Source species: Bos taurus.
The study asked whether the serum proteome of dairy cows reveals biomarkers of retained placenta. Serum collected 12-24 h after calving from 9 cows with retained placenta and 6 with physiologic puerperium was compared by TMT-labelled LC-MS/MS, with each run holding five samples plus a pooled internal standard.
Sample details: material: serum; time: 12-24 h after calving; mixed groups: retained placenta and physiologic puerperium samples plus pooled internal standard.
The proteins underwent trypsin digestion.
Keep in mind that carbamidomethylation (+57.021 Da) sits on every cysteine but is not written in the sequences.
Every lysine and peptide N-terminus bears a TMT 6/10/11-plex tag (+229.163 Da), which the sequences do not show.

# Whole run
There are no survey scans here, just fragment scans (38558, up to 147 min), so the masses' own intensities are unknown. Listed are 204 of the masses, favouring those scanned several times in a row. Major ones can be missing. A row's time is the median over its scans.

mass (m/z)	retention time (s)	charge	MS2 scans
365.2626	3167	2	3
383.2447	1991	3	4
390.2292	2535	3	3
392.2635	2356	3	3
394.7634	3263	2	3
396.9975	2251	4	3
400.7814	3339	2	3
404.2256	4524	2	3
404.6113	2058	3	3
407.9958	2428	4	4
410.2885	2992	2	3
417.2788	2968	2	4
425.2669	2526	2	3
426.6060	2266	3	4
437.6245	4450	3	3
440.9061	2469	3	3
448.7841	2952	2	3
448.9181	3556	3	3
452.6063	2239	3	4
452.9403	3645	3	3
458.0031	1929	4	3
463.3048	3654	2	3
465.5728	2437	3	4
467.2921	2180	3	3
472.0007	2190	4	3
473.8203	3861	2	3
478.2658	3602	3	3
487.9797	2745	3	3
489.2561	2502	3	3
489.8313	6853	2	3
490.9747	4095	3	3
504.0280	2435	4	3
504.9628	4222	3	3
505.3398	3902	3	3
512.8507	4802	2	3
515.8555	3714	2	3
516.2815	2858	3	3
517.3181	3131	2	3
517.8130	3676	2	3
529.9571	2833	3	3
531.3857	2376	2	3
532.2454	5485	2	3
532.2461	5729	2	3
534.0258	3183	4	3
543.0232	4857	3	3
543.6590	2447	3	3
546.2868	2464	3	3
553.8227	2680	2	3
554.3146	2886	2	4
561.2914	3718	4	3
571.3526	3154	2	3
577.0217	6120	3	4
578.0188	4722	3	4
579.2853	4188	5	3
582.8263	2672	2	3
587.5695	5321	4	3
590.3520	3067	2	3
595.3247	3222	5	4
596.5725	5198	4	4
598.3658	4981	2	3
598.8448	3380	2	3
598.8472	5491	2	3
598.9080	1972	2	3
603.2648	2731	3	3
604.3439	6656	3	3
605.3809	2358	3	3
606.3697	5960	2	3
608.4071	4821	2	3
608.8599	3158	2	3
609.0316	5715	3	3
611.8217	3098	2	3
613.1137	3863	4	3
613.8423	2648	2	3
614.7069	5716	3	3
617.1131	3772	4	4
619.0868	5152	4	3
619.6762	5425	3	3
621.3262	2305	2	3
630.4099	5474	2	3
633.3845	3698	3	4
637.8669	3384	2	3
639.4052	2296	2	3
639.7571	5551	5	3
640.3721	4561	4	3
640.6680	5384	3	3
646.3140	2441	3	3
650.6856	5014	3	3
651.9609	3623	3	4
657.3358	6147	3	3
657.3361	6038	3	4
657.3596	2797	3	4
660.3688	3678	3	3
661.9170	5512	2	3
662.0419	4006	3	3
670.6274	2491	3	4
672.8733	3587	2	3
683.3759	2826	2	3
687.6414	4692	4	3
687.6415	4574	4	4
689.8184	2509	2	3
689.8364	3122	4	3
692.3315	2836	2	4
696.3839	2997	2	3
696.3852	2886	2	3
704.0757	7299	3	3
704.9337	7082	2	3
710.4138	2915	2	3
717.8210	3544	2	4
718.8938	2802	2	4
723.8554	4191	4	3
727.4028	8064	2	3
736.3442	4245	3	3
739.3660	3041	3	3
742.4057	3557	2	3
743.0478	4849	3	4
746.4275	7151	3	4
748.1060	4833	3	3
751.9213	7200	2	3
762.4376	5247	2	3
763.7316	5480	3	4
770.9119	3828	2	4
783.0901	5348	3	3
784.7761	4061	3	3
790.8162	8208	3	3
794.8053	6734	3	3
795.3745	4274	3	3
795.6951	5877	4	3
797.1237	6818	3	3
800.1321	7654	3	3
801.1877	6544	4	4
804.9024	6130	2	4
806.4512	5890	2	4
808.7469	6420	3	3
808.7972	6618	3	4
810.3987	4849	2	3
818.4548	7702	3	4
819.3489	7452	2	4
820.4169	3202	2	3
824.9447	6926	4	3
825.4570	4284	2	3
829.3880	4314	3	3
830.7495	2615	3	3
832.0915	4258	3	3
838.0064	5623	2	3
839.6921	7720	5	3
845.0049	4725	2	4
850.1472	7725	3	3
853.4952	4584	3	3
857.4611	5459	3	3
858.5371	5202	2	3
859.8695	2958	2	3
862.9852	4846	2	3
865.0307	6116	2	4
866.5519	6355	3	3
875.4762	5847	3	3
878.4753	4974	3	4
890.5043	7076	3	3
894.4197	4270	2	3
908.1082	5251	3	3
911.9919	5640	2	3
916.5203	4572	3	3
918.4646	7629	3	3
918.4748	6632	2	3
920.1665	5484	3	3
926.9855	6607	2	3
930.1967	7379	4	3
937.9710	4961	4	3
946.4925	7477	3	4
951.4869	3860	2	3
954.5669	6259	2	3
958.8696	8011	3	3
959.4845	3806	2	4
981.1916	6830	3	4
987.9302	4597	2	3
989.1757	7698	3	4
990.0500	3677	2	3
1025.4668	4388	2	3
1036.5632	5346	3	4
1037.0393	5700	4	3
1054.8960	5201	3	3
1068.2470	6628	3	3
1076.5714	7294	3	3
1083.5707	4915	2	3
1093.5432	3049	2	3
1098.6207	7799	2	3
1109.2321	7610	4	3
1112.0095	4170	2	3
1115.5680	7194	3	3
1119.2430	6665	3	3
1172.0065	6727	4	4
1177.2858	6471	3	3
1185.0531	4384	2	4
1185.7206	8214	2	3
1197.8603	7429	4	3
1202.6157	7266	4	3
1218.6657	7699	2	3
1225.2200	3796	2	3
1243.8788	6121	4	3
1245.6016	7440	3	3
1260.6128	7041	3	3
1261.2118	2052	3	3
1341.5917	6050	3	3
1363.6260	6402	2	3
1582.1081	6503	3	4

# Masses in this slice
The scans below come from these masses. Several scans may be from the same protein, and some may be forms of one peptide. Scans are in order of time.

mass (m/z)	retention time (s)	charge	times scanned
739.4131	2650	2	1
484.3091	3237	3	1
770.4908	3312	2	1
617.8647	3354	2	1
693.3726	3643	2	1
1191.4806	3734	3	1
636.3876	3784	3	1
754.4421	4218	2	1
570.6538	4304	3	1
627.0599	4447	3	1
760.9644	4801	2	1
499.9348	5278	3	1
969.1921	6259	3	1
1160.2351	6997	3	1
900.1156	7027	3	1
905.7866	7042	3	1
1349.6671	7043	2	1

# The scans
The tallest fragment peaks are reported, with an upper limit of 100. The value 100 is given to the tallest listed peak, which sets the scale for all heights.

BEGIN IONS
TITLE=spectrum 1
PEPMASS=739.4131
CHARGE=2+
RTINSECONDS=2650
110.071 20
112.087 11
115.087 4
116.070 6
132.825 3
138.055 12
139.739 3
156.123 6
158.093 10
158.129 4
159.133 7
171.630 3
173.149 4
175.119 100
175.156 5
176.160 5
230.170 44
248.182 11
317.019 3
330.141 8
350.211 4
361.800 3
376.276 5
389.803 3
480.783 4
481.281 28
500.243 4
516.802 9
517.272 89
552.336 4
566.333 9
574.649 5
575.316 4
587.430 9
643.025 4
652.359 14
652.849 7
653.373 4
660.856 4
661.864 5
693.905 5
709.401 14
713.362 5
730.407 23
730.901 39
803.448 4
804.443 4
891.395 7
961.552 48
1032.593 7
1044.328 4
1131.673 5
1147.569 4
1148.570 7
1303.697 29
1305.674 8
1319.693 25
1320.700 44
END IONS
Sequence: KCVDAVGDR
Probability correct: 0.85
Fragment matches:
112.087,immonium R-NH3
158.093,y1-NH3
175.119,y1
230.170,whole tag
330.141,y3-NH3
481.281,b4 2+
500.243,y5-NH3
516.802,b5 2+
517.272,y5
566.333,b6 2+
587.430,b1
652.359,b8 2+
713.362,y7-H2O
730.407,precursor-H2O 2+
730.901,precursor-NH3 2+
891.395,y8
961.552,b4
1032.593,b5
1131.673,b6
1303.697,b8

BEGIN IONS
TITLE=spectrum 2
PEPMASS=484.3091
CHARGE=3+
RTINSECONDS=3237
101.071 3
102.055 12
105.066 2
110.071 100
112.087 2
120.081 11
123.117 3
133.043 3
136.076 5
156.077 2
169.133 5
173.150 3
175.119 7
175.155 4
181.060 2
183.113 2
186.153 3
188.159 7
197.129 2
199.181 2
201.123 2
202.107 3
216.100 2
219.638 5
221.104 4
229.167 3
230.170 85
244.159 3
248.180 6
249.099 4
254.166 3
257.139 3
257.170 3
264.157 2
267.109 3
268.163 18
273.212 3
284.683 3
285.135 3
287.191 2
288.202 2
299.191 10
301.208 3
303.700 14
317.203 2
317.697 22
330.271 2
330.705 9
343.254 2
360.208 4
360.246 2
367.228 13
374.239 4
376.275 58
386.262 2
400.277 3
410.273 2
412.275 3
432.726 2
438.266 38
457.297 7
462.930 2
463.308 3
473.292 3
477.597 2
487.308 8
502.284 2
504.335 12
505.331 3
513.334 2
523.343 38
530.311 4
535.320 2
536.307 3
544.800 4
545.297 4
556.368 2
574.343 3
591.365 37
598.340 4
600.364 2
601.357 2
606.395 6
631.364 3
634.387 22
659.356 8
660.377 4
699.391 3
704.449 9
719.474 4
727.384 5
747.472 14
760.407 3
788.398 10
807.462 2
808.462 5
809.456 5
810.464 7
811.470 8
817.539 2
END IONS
Sequence: HAPVLISQK
Probability correct: 0.99
Fragment matches:
101.071,immonium Q
110.071,immonium H
169.133,int(PV-CO)
183.113,int(IS-H2O)
197.129,int(PV)
201.123,int(IS)
216.100,int(SQ)
219.638,b2 2+
230.170,whole tag
244.159,y2-NH3 2+
268.163,b3 2+
317.697,b4 2+
367.228,b1
374.239,b5 2+
376.275,y1
410.273,a2
438.266,b2
487.308,y2-NH3
504.335,y2
535.320,b3
574.343,y3-NH3
591.365,y3
606.395,a4
634.387,b4
704.449,y4
719.474,a5
747.472,b5
817.539,y5

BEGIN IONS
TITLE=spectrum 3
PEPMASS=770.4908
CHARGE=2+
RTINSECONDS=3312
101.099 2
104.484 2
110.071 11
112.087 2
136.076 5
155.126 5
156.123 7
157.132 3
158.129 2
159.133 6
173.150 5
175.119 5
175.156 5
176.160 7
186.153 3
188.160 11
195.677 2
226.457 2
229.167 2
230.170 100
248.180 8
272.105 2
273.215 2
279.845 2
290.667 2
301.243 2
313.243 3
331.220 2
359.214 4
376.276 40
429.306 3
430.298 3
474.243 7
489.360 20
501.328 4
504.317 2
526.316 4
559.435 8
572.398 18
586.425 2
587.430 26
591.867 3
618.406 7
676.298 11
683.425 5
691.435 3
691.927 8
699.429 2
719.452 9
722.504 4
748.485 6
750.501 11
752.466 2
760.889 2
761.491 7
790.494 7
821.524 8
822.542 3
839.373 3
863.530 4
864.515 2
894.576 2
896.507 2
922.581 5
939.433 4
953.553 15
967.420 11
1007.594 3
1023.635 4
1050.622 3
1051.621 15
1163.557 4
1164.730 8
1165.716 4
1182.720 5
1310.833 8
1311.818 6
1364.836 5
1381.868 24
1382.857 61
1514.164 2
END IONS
Sequence: KYATELK
Probability correct: 0.99
Fragment matches:
136.076,immonium Y
230.170,whole tag
376.276,y1
489.360,y2
526.316,b5 2+
559.435,a1
587.430,b1
618.406,y3
719.452,y4
722.504,a2
750.501,b2
761.491,precursor-H2O 2+
790.494,y5
821.524,b3
922.581,b4
953.553,y6
1051.621,b5

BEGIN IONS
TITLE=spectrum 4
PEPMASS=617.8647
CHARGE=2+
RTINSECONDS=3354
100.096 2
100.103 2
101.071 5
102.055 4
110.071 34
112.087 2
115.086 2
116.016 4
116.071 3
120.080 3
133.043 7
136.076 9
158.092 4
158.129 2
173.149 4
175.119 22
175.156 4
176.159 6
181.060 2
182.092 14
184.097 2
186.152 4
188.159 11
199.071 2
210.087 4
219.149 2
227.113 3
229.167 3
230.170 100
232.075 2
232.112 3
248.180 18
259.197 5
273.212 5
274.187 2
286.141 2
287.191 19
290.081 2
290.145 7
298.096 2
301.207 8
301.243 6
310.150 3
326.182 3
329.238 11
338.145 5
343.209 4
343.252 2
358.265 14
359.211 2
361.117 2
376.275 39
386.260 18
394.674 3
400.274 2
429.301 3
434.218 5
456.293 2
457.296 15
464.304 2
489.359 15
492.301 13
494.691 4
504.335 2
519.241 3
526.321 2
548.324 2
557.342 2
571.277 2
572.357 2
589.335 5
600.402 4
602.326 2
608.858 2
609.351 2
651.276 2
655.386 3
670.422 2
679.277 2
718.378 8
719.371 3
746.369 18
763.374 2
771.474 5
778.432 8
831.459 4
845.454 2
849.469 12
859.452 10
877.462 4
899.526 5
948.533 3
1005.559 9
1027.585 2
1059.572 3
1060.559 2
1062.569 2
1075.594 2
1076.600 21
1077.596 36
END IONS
Sequence: GVACEIK
Probability correct: 0.95
Fragment matches:
102.055,immonium E
133.043,immonium C(cam)
230.170,whole tag
259.197,a1
287.191,b1
358.265,a2
361.117,int(ACE)
376.275,y1
386.260,b2
429.301,a3
457.296,b3
489.359,y2
608.858,precursor-H2O 2+
609.351,precursor-NH3 2+
718.378,a5
746.369,b5
778.432,y4
831.459,y5-H2O
849.469,y5
859.452,b6
948.533,y6

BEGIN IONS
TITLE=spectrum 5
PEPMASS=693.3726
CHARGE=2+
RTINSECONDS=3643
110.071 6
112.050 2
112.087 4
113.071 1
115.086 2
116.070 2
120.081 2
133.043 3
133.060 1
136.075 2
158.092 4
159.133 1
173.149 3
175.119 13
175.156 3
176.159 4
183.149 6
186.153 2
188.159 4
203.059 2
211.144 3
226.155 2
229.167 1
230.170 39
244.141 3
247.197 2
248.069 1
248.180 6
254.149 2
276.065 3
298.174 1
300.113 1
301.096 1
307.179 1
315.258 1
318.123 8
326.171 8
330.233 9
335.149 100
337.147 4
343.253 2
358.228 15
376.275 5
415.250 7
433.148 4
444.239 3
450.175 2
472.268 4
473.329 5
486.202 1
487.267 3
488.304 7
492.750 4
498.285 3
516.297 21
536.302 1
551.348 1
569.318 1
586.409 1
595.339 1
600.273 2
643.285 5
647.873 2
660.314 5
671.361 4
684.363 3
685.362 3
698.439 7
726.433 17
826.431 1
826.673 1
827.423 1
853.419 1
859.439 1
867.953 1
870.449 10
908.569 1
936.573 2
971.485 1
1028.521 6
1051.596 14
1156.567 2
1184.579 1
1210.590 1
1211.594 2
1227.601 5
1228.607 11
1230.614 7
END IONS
Sequence: QGTPLPIDCR
Probability correct: 0.99
Fragment matches:
112.087,immonium R-NH3
133.043,immonium C(cam)
158.092,y1-NH3
175.119,y1
183.149,int(PL-CO)
211.144,int(PL)
230.170,whole tag
248.069,int(DC-CO)
276.065,int(DC)
318.123,y2-NH3
326.171,int(PID)
330.233,a1
335.149,y2
358.228,b1
415.250,b2
433.148,y3-NH3
450.175,y3
486.202,int(PIDC)
488.304,a3
498.285,b3-H2O
516.297,b3
595.339,b4-H2O
643.285,y5-NH3
660.314,y5
684.363,precursor-H2O 2+
698.439,a5
726.433,b5
853.419,y7-NH3
870.449,y7
908.569,a7
936.573,b7
1028.521,y9
1051.596,b8

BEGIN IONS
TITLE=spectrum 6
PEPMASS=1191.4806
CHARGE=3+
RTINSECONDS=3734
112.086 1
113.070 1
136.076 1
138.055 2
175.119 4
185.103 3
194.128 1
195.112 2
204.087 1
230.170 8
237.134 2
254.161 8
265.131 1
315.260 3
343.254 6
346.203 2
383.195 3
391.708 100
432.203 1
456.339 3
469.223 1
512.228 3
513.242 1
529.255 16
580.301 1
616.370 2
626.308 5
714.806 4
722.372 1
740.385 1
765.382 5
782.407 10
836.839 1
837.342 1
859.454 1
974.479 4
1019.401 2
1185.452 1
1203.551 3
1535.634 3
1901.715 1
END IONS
Sequence: LLCNEDNDCGDYSDEDNCEQDPRPPCR
Probability correct: 0.99
Fragment matches:
112.086,immonium R-NH3
136.076,immonium Y
175.119,y1
195.112,int(PP)
230.170,whole tag
254.161,int(PR)
265.131,y4 2+
315.260,a1
343.254,b1
383.195,y6-NH3 2+
391.708,y6 2+
432.203,y3
456.339,b2
512.228,y4-NH3
529.255,y4
616.370,b3
714.806,y11 2+
765.382,y6-NH3
782.407,y6
836.839,y13 2+
837.342,y13 2+ M+1
859.454,b5
974.479,b6
1019.401,y16 2+
1185.452,y19 2+
1203.551,b8
1535.634,b11

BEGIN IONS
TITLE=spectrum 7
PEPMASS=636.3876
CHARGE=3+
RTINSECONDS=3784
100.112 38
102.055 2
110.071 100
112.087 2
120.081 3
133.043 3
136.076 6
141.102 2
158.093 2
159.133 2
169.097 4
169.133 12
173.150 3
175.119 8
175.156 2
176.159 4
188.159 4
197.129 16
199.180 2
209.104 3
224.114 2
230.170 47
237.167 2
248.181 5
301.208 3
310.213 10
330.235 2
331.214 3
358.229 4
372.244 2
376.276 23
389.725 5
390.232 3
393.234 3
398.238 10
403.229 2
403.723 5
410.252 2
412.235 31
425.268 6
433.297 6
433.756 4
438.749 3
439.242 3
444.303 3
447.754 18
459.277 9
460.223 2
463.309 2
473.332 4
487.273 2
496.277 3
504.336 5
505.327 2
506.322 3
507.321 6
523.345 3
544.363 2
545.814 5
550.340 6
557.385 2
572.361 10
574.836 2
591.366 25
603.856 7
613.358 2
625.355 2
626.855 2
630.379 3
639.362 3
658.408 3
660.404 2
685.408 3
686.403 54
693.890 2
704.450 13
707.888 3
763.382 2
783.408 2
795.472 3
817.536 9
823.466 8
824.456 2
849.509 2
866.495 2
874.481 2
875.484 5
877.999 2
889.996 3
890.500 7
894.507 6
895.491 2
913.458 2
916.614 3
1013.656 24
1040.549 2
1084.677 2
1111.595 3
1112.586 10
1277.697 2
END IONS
Relative to scan 2, this peptide measures about 456.24 Da heavier. Recurring here: that scan's y1, y2, y3, y4 and y5. Moved by the same mass, divided by the ion's charge: that scan's b1 to 823.466 (b6 here), b2 to 894.507 (b7 here), b2 2+ to 447.754 (b7 2+ here), b3 2+ to 496.277 (b8 2+ here), b4 2+ to 545.814 (b9 2+ here).
Sequence: AASLNHAPVLISQK
Probability correct: 0.99
Fragment matches:
110.071,immonium H
141.102,int(AP-CO)
169.097,int(AP)
169.133,int(PV-CO)
197.129,int(PV)
209.104,int(HA)
230.170,whole tag
301.208,b1
310.213,int(PVL)
372.244,b2
376.276,y1
403.229,b6-H2O 2+
403.723,b6-NH3 2+
412.235,b6 2+
438.749,b7-H2O 2+
439.242,b7-NH3 2+
447.754,b7 2+
459.277,b3
487.273,b8-H2O 2+
496.277,b8 2+
504.336,y2
544.363,a4
545.814,b9 2+
572.361,b4
591.366,y3
630.379,precursor-H2O 3+
658.408,a5
686.403,b5
704.450,y4
795.472,y13-NH3 2+
817.536,y5
823.466,b6
894.507,b7
1013.656,y7

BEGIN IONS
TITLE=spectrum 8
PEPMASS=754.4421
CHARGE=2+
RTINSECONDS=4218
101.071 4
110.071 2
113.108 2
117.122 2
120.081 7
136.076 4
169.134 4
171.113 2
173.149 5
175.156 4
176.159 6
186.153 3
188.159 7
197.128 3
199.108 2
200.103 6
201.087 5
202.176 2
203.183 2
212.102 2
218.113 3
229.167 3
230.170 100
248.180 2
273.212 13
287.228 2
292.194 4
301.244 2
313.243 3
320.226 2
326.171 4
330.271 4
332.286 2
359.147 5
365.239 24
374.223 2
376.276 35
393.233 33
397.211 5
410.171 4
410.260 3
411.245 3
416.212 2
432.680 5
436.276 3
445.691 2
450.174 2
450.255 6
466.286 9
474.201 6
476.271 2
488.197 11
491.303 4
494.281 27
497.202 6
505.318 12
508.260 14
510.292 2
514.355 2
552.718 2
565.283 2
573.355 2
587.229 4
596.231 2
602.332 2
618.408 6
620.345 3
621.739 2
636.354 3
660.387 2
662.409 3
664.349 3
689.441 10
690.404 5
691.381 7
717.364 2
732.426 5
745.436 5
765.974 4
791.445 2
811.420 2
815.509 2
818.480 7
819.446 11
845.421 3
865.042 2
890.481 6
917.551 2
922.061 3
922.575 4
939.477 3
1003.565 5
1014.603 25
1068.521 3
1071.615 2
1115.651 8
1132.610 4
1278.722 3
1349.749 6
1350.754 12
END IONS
Sequence: YTPVEAIEK
Probability correct: 0.99
Fragment matches:
136.076,immonium Y
230.170,whole tag
326.171,int(PVE)
365.239,a1
376.276,y1
393.233,b1
397.211,int(PVEA)
466.286,a2
476.271,b2-H2O
494.281,b2
505.318,y2
510.292,int(PVEAI)
618.408,y3
662.409,a4
689.441,y4
690.404,b4
745.436,precursor-H2O 2+
791.445,a5
818.480,y5
819.446,b5
890.481,b6
917.551,y6
1003.565,b7
1014.603,y7
1115.651,y8
1132.610,b8

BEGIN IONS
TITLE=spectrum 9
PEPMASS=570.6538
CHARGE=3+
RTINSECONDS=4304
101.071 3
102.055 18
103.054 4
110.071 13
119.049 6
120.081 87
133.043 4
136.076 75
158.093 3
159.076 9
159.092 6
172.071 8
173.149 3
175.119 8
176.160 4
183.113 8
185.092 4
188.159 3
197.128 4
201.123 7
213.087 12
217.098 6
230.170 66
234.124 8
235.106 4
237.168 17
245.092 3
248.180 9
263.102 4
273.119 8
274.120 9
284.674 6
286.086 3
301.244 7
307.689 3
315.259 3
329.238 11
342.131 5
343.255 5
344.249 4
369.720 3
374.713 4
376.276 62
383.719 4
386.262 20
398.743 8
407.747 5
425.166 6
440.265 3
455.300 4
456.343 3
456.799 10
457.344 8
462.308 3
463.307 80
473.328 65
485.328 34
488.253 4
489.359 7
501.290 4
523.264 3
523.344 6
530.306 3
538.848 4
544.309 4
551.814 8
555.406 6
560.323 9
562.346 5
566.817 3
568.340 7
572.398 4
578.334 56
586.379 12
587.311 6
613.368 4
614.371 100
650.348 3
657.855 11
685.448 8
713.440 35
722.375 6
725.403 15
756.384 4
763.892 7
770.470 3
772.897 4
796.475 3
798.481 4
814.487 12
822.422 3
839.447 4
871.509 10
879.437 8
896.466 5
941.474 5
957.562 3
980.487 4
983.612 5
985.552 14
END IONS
Sequence: VGVEVTGNFDSK
Probability correct: 0.99
Fragment matches:
102.055,immonium E
120.081,immonium F
159.076,int(TG)
172.071,int(GN)
183.113,int(VT-H2O)
201.123,int(VT)
230.170,whole tag
235.106,int(FD-CO)
263.102,int(FD)
273.119,int(TGN)
301.244,a1
329.238,b1
376.276,y1
386.262,b2
463.307,y2
485.328,b3
560.323,y3-H2O
578.334,y3
586.379,a4
614.371,b4
685.448,a5
713.440,b5
725.403,y4
796.475,b6-H2O
814.487,b6
822.422,y5-NH3
839.447,y5
871.509,b7
879.437,y6-NH3
896.466,y6
957.562,a8
980.487,y7-NH3
985.552,b8

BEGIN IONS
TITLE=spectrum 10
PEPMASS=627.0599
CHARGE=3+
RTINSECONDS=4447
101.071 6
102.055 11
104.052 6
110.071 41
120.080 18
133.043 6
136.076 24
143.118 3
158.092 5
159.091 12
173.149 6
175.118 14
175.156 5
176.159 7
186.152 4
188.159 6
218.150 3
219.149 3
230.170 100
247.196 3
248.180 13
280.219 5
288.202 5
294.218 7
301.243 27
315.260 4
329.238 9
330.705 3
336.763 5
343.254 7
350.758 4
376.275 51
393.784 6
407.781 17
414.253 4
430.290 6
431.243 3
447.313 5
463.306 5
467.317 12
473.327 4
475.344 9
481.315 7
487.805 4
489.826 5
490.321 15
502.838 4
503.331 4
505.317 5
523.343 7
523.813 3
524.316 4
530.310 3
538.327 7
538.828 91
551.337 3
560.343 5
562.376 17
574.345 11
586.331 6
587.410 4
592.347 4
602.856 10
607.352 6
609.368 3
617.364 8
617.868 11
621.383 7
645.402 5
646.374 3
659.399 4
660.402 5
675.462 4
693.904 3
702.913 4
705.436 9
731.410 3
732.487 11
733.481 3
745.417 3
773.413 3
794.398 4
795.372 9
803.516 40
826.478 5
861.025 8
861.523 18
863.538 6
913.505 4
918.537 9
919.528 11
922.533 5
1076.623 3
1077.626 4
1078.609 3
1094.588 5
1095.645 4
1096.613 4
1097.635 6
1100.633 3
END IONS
Sequence: KLNFN[+0.9840]AGLSVK
Probability correct: 0.99
Fragment matches:
120.080,immonium F
230.170,whole tag
294.218,b1 2+
350.758,b2 2+
376.275,y1
407.781,b3 2+
475.344,y2
481.315,b4 2+
530.310,b5-NH3 2+
538.828,b5 2+
562.376,y3
574.345,b6 2+
602.856,b7 2+
621.383,precursor-NH3 3+
659.399,b8 2+
675.462,y4
693.904,b9-H2O 2+
702.913,b9 2+
732.487,y5
803.516,y6
918.537,y7

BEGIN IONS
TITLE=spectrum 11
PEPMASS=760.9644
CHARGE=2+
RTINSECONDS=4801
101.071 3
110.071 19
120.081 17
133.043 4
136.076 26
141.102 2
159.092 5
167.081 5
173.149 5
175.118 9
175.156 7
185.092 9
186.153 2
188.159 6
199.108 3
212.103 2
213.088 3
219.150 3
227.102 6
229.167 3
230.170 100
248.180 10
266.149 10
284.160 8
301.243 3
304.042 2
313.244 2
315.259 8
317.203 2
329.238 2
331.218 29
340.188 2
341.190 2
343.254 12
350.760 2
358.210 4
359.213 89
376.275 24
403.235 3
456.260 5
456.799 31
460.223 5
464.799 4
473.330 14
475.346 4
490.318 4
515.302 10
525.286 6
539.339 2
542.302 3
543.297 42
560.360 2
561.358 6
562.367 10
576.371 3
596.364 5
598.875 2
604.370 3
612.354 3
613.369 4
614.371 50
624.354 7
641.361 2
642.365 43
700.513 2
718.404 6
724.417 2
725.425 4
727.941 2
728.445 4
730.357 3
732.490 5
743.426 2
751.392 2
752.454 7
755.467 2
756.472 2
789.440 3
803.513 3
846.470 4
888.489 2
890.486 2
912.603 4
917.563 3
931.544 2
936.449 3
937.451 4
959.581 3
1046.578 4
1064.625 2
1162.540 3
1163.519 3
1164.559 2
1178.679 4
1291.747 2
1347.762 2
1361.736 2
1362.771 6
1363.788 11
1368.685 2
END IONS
Against scan 10, the neutral mass is about 358.24 Da lighter. Shared peaks include that scan's y1, y2, y3, y5 and y6.
Sequence: LNFNAGLSVK
Probability correct: 0.90
Fragment matches:
120.081,immonium F
230.170,whole tag
315.259,a1
343.254,b1
376.275,y1
475.346,y2
562.367,y3
576.371,a3
604.370,b3
718.404,b4
732.490,y5
752.454,precursor-NH3 2+
789.440,b5
803.513,y6
846.470,b6
917.563,y7
1046.578,b8
1064.625,y8
1178.679,y9

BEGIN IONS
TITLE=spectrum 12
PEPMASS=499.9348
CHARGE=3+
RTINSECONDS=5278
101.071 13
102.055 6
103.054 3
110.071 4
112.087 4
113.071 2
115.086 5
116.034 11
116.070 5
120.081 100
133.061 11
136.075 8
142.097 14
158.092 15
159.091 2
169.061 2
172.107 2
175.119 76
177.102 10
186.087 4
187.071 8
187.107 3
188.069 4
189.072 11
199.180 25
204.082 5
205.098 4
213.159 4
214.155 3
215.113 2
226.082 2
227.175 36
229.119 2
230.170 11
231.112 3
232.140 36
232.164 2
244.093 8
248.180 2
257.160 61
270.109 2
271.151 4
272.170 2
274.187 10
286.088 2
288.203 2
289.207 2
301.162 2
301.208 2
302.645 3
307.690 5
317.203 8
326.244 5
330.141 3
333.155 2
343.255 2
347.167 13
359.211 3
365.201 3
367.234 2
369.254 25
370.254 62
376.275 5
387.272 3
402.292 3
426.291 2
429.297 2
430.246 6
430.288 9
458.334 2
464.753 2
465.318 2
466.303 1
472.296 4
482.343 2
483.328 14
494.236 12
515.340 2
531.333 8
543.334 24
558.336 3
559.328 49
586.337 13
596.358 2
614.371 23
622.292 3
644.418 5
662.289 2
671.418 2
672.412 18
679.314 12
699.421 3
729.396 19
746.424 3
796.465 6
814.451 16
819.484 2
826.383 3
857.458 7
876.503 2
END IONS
Sequence: SIEIFGQFN[+0.9840]GR
Probability correct: 0.99
Fragment matches:
101.071,immonium Q
102.055,immonium E
112.087,immonium R-NH3
120.081,immonium F
158.092,y1-NH3
175.119,y1
215.113,y2-NH3
230.170,whole tag
232.140,y2
289.207,a1
317.203,b1
330.141,y3-NH3
333.155,int(FGQ)
347.167,y3
402.292,a2
430.288,b2
494.236,y4
531.333,a3
559.328,b3
622.292,y5
644.418,a4
662.289,y6-NH3
672.412,b4
679.314,y6
819.484,b5
826.383,y7
876.503,b6

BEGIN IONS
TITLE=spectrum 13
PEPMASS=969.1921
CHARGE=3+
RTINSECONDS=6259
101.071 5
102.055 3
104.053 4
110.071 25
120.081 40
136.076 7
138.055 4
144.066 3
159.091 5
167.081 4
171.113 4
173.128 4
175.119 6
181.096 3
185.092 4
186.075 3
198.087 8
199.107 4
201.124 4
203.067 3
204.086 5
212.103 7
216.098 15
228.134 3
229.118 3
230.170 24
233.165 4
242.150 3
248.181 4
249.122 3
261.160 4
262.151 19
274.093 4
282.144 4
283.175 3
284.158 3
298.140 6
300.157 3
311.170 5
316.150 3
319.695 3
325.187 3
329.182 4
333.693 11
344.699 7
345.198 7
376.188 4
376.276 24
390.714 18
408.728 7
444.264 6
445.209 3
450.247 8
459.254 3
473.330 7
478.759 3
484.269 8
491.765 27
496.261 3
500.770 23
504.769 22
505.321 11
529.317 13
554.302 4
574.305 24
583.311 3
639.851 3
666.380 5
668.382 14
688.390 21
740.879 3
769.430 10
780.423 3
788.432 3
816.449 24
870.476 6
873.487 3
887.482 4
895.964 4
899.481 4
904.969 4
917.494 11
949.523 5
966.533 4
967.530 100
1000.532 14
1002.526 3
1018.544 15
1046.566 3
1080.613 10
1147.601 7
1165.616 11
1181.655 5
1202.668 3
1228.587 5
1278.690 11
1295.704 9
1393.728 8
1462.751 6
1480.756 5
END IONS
Sequence: DVMLQTTFLDSINTLP[+15.9949]TTYEK at M+1
Probability correct: 0.90
Fragment matches:
101.071,immonium Q
102.055,immonium E
104.053,immonium M
120.081,immonium F
136.076,immonium Y
230.170,whole tag
298.140,int(LDS-H2O)
311.170,int(INT-H2O)
316.150,int(LDS)
329.182,int(INT)
345.198,b1
376.188,int(FLD)
376.276,y1
444.264,b2
505.321,y2
668.382,y3
688.390,b4
769.430,y4
816.449,b5
870.476,y5
899.481,b6-H2O
917.494,b6
1000.532,b7-H2O
1018.544,b7
1147.601,b8-H2O
1165.616,b8
1278.690,b9
1393.728,b10
1462.751,b11-H2O
1480.756,b11

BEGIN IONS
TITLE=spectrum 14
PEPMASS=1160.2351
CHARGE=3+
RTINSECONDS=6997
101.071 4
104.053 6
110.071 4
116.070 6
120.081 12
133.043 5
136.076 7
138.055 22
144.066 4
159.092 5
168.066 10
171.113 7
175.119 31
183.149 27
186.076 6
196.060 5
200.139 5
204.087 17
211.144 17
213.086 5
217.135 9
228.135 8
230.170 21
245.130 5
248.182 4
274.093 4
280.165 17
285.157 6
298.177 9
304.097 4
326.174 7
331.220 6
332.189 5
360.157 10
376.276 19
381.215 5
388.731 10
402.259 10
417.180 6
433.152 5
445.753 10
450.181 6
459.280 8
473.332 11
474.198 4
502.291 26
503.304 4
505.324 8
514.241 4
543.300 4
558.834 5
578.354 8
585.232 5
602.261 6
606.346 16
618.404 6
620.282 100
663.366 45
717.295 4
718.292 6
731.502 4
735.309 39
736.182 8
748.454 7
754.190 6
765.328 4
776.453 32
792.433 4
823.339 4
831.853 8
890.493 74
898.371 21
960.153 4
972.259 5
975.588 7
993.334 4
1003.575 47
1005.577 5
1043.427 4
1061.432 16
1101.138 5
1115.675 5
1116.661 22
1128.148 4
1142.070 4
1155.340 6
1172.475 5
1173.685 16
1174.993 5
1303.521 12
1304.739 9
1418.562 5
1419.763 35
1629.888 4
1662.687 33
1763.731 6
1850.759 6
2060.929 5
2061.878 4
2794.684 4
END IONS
Sequence: TAGFGINILGMDPLSTPFDNQYYNGLCDR
Probability correct: 0.90
Fragment matches:
101.071,immonium Q
104.053,immonium M
120.081,immonium F
133.043,immonium C(cam)
136.076,immonium Y
171.113,int(GI)
175.119,y1
183.149,int(PL-CO)
200.139,int(IN-CO)
211.144,int(PL)
213.086,int(DP)
217.135,int(PF-CO)
228.135,int(IN)
230.170,whole tag
245.130,int(PF)
280.165,int(PLS-H2O)
285.157,int(GIN)
298.177,int(PLS)
304.097,int(GMD)
326.174,int(DPL)
331.220,b1
360.157,int(PFD)
402.259,b2
417.180,int(LGMD)
433.152,y3-NH3
450.181,y3
459.280,b3
474.198,int(PFDN)
578.354,a4
602.261,int(PFDNQ)
606.346,b4
620.282,y5
663.366,b5
717.295,y6-NH3
748.454,a6
776.453,b6
890.493,b7
975.588,a8
1003.575,b8
1043.427,y8-NH3
1116.661,b9
1173.685,b10
1304.739,b11
1419.763,b12
1629.888,b14

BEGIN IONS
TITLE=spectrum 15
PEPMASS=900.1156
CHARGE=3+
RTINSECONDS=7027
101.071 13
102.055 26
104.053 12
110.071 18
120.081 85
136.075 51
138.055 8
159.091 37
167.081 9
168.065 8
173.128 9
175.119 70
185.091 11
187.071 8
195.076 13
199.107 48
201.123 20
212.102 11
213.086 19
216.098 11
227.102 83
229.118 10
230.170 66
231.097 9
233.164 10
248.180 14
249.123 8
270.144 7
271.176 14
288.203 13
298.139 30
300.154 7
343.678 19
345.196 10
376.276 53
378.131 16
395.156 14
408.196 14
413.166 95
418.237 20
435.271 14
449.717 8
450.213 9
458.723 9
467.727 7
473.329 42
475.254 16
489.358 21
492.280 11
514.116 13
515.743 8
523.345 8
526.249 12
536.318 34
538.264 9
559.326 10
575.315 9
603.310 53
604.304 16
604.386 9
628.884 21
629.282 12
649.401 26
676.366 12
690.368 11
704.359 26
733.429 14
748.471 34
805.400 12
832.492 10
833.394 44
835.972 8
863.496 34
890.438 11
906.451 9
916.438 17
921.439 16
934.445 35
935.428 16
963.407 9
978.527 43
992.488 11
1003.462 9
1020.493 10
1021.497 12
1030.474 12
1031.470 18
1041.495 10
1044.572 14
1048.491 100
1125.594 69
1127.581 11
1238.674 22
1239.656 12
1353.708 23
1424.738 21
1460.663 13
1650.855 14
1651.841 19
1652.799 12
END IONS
Sequence: GMGQTETNPEADLFDDVITFIR
Probability correct: 0.99
Fragment matches:
101.071,immonium Q
102.055,immonium E
104.053,immonium M
120.081,immonium F
175.119,y1
187.071,int(AD)
199.107,int(PE-CO)
201.123,int(DL-CO)
212.102,int(NP)
213.086,int(TE-H2O)
216.098,int(TN)
227.102,int(PE)
229.118,int(DL)
230.170,whole tag
231.097,int(TE)
249.123,int(TF)
271.176,y2-NH3
288.203,y2
298.139,int(PEA)
300.154,int(ADL)
378.131,int(FDD)
413.166,int(PEAD)
418.237,b2
435.271,y3
475.254,b3
526.249,int(PEADL)
536.318,y4
575.315,a4
603.310,b4
649.401,y5
676.366,a5
704.359,b5
748.471,y6
833.394,b6
863.496,y7
906.451,a7
916.438,b7-H2O
934.445,b7
978.527,y8
1020.493,a8
1021.497,a8 M+1
1030.474,b8-H2O
1031.470,b8-NH3
1048.491,b8
1125.594,y9
1238.674,y10
1353.708,y11
1424.738,y12
1460.663,b12
1650.855,y14

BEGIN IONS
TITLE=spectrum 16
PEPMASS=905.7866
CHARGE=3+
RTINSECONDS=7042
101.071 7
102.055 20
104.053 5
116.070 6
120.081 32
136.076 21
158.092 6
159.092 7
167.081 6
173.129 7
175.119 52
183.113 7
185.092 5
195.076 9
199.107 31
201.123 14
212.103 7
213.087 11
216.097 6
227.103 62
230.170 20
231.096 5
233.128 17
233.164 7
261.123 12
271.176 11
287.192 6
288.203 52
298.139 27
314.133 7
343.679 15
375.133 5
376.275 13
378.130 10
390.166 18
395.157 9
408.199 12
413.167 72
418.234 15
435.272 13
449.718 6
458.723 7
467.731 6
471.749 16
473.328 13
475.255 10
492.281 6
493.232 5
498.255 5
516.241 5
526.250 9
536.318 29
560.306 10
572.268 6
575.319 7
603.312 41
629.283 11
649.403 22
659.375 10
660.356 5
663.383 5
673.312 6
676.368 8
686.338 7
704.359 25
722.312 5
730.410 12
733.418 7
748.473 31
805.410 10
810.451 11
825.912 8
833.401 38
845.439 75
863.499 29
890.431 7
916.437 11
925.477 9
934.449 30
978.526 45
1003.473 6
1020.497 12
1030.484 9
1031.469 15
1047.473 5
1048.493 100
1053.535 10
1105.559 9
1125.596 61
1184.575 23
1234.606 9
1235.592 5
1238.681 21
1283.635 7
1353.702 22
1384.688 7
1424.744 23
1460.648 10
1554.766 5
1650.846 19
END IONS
Sequence: GMGQTETNP[+15.9949]EADLFDDVITFIR at M+1
Probability correct: 0.90
Fragment matches:
101.071,immonium Q
102.055,immonium E
104.053,immonium M
120.081,immonium F
158.092,y1-NH3
175.119,y1
213.087,int(TE-H2O)
216.097,int(TN)
230.170,whole tag
231.096,int(TE)
271.176,y2-NH3
287.192,b1
288.203,y2
314.133,int(P[+15.9949]EA)
378.130,int(FDD)
418.234,b2
435.272,y3
475.255,b3
536.318,y4
575.319,a4
603.312,b4
649.403,y5
676.368,a5
704.359,b5
748.473,y6
805.410,a6
833.401,b6
863.499,y7
916.437,b7-H2O
934.449,b7
978.526,y8
1020.497,a8
1030.484,b8-H2O
1031.469,b8-NH3
1048.493,b8
1125.596,y9
1238.681,y10
1353.702,y11
1424.744,y12

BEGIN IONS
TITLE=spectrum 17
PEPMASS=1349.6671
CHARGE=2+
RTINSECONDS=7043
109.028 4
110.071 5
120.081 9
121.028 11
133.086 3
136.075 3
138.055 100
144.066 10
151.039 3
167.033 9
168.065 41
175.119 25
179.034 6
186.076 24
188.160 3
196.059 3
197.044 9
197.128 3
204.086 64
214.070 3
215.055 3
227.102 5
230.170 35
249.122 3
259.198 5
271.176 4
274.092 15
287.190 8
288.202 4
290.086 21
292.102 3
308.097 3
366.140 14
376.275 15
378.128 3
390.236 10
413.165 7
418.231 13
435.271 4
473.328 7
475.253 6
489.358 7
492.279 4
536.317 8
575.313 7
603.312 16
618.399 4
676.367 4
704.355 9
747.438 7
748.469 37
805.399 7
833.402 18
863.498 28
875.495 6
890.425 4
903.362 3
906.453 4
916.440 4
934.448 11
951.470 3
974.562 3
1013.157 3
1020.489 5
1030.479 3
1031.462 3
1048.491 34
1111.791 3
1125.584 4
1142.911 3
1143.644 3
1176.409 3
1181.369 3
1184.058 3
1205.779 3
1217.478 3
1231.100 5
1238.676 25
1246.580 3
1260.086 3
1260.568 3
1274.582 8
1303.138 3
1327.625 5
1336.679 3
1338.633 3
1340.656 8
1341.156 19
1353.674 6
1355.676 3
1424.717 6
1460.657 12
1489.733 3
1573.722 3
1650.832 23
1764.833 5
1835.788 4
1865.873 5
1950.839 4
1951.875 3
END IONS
Same neutral mass as scan 15, in a different charge state and at about the same time. The peaks in common include scan 15's y2, y3, y4, y6, y7, y9, y10 and y14.
Sequence: GMGQTETNPEADLFDDVITFIR
Probability correct: 0.99
Fragment matches:
120.081,immonium F
175.119,y1
230.170,whole tag
259.198,a1
271.176,y2-NH3
287.190,b1
288.202,y2
378.128,int(FDD)
390.236,a2
413.165,int(PEAD)
418.231,b2
435.271,y3
475.253,b3
536.317,y4
575.313,a4
603.312,b4
676.367,a5
704.355,b5
748.469,y6
833.402,b6
863.498,y7
906.453,a7
916.440,b7-H2O
934.448,b7
1020.489,a8
1030.479,b8-H2O
1031.462,b8-NH3
1048.491,b8
1125.584,y9
1238.676,y10
1274.582,b10
1327.625,b11-H2O
1336.679,y11-NH3
1340.656,precursor-H2O 2+
1341.156,precursor-NH3 2+
1460.657,b12
1573.722,b13
1650.832,y14
1950.839,b16

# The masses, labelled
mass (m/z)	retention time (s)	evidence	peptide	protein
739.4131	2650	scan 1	KCVDAVGDR	C9
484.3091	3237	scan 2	HAPVLISQK	C9
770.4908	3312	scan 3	KYATELK	C9
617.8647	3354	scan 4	GVACEIK	C9
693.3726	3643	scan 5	QGTPLPIDCR	C9
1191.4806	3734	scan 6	LLCNEDNDCGDYSDEDNCEQDPRPPCR	C9
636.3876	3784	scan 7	AASLNHAPVLISQK	C9
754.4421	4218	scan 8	YTPVEAIEK	C9
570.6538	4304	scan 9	VGVEVTGNFDSK	C9
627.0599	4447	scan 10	KLNFN[+0.9840]AGLSVK	C9
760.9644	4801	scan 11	LNFNAGLSVK	C9
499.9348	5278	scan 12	SIEIFGQFN[+0.9840]GR	C9
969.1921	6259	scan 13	DVMLQTTFLDSINTLP[+15.9949]TTYEK at M+1	C9
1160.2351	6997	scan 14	TAGFGINILGMDPLSTPFDNQYYNGLCDR	C9
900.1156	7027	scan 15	GMGQTETNPEADLFDDVITFIR	C9
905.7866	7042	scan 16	GMGQTETNP[+15.9949]EADLFDDVITFIR at M+1	C9
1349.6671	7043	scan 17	GMGQTETNPEADLFDDVITFIR	C9

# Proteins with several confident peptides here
- Scans 1, 2, 3, 4, 5, 6, 7, 8, 9, 10, 11, 12, 13, 14, 15, 16 and 17: 15 peptides of Complement component C9 (C9, Q3MHN2). These scans cover residues 33-42, 64-83, 115-141, 153-181, 230-249, 317-337, 396-407, 413-434, 439-445, 464-477 and 541-547 of its 548 residues.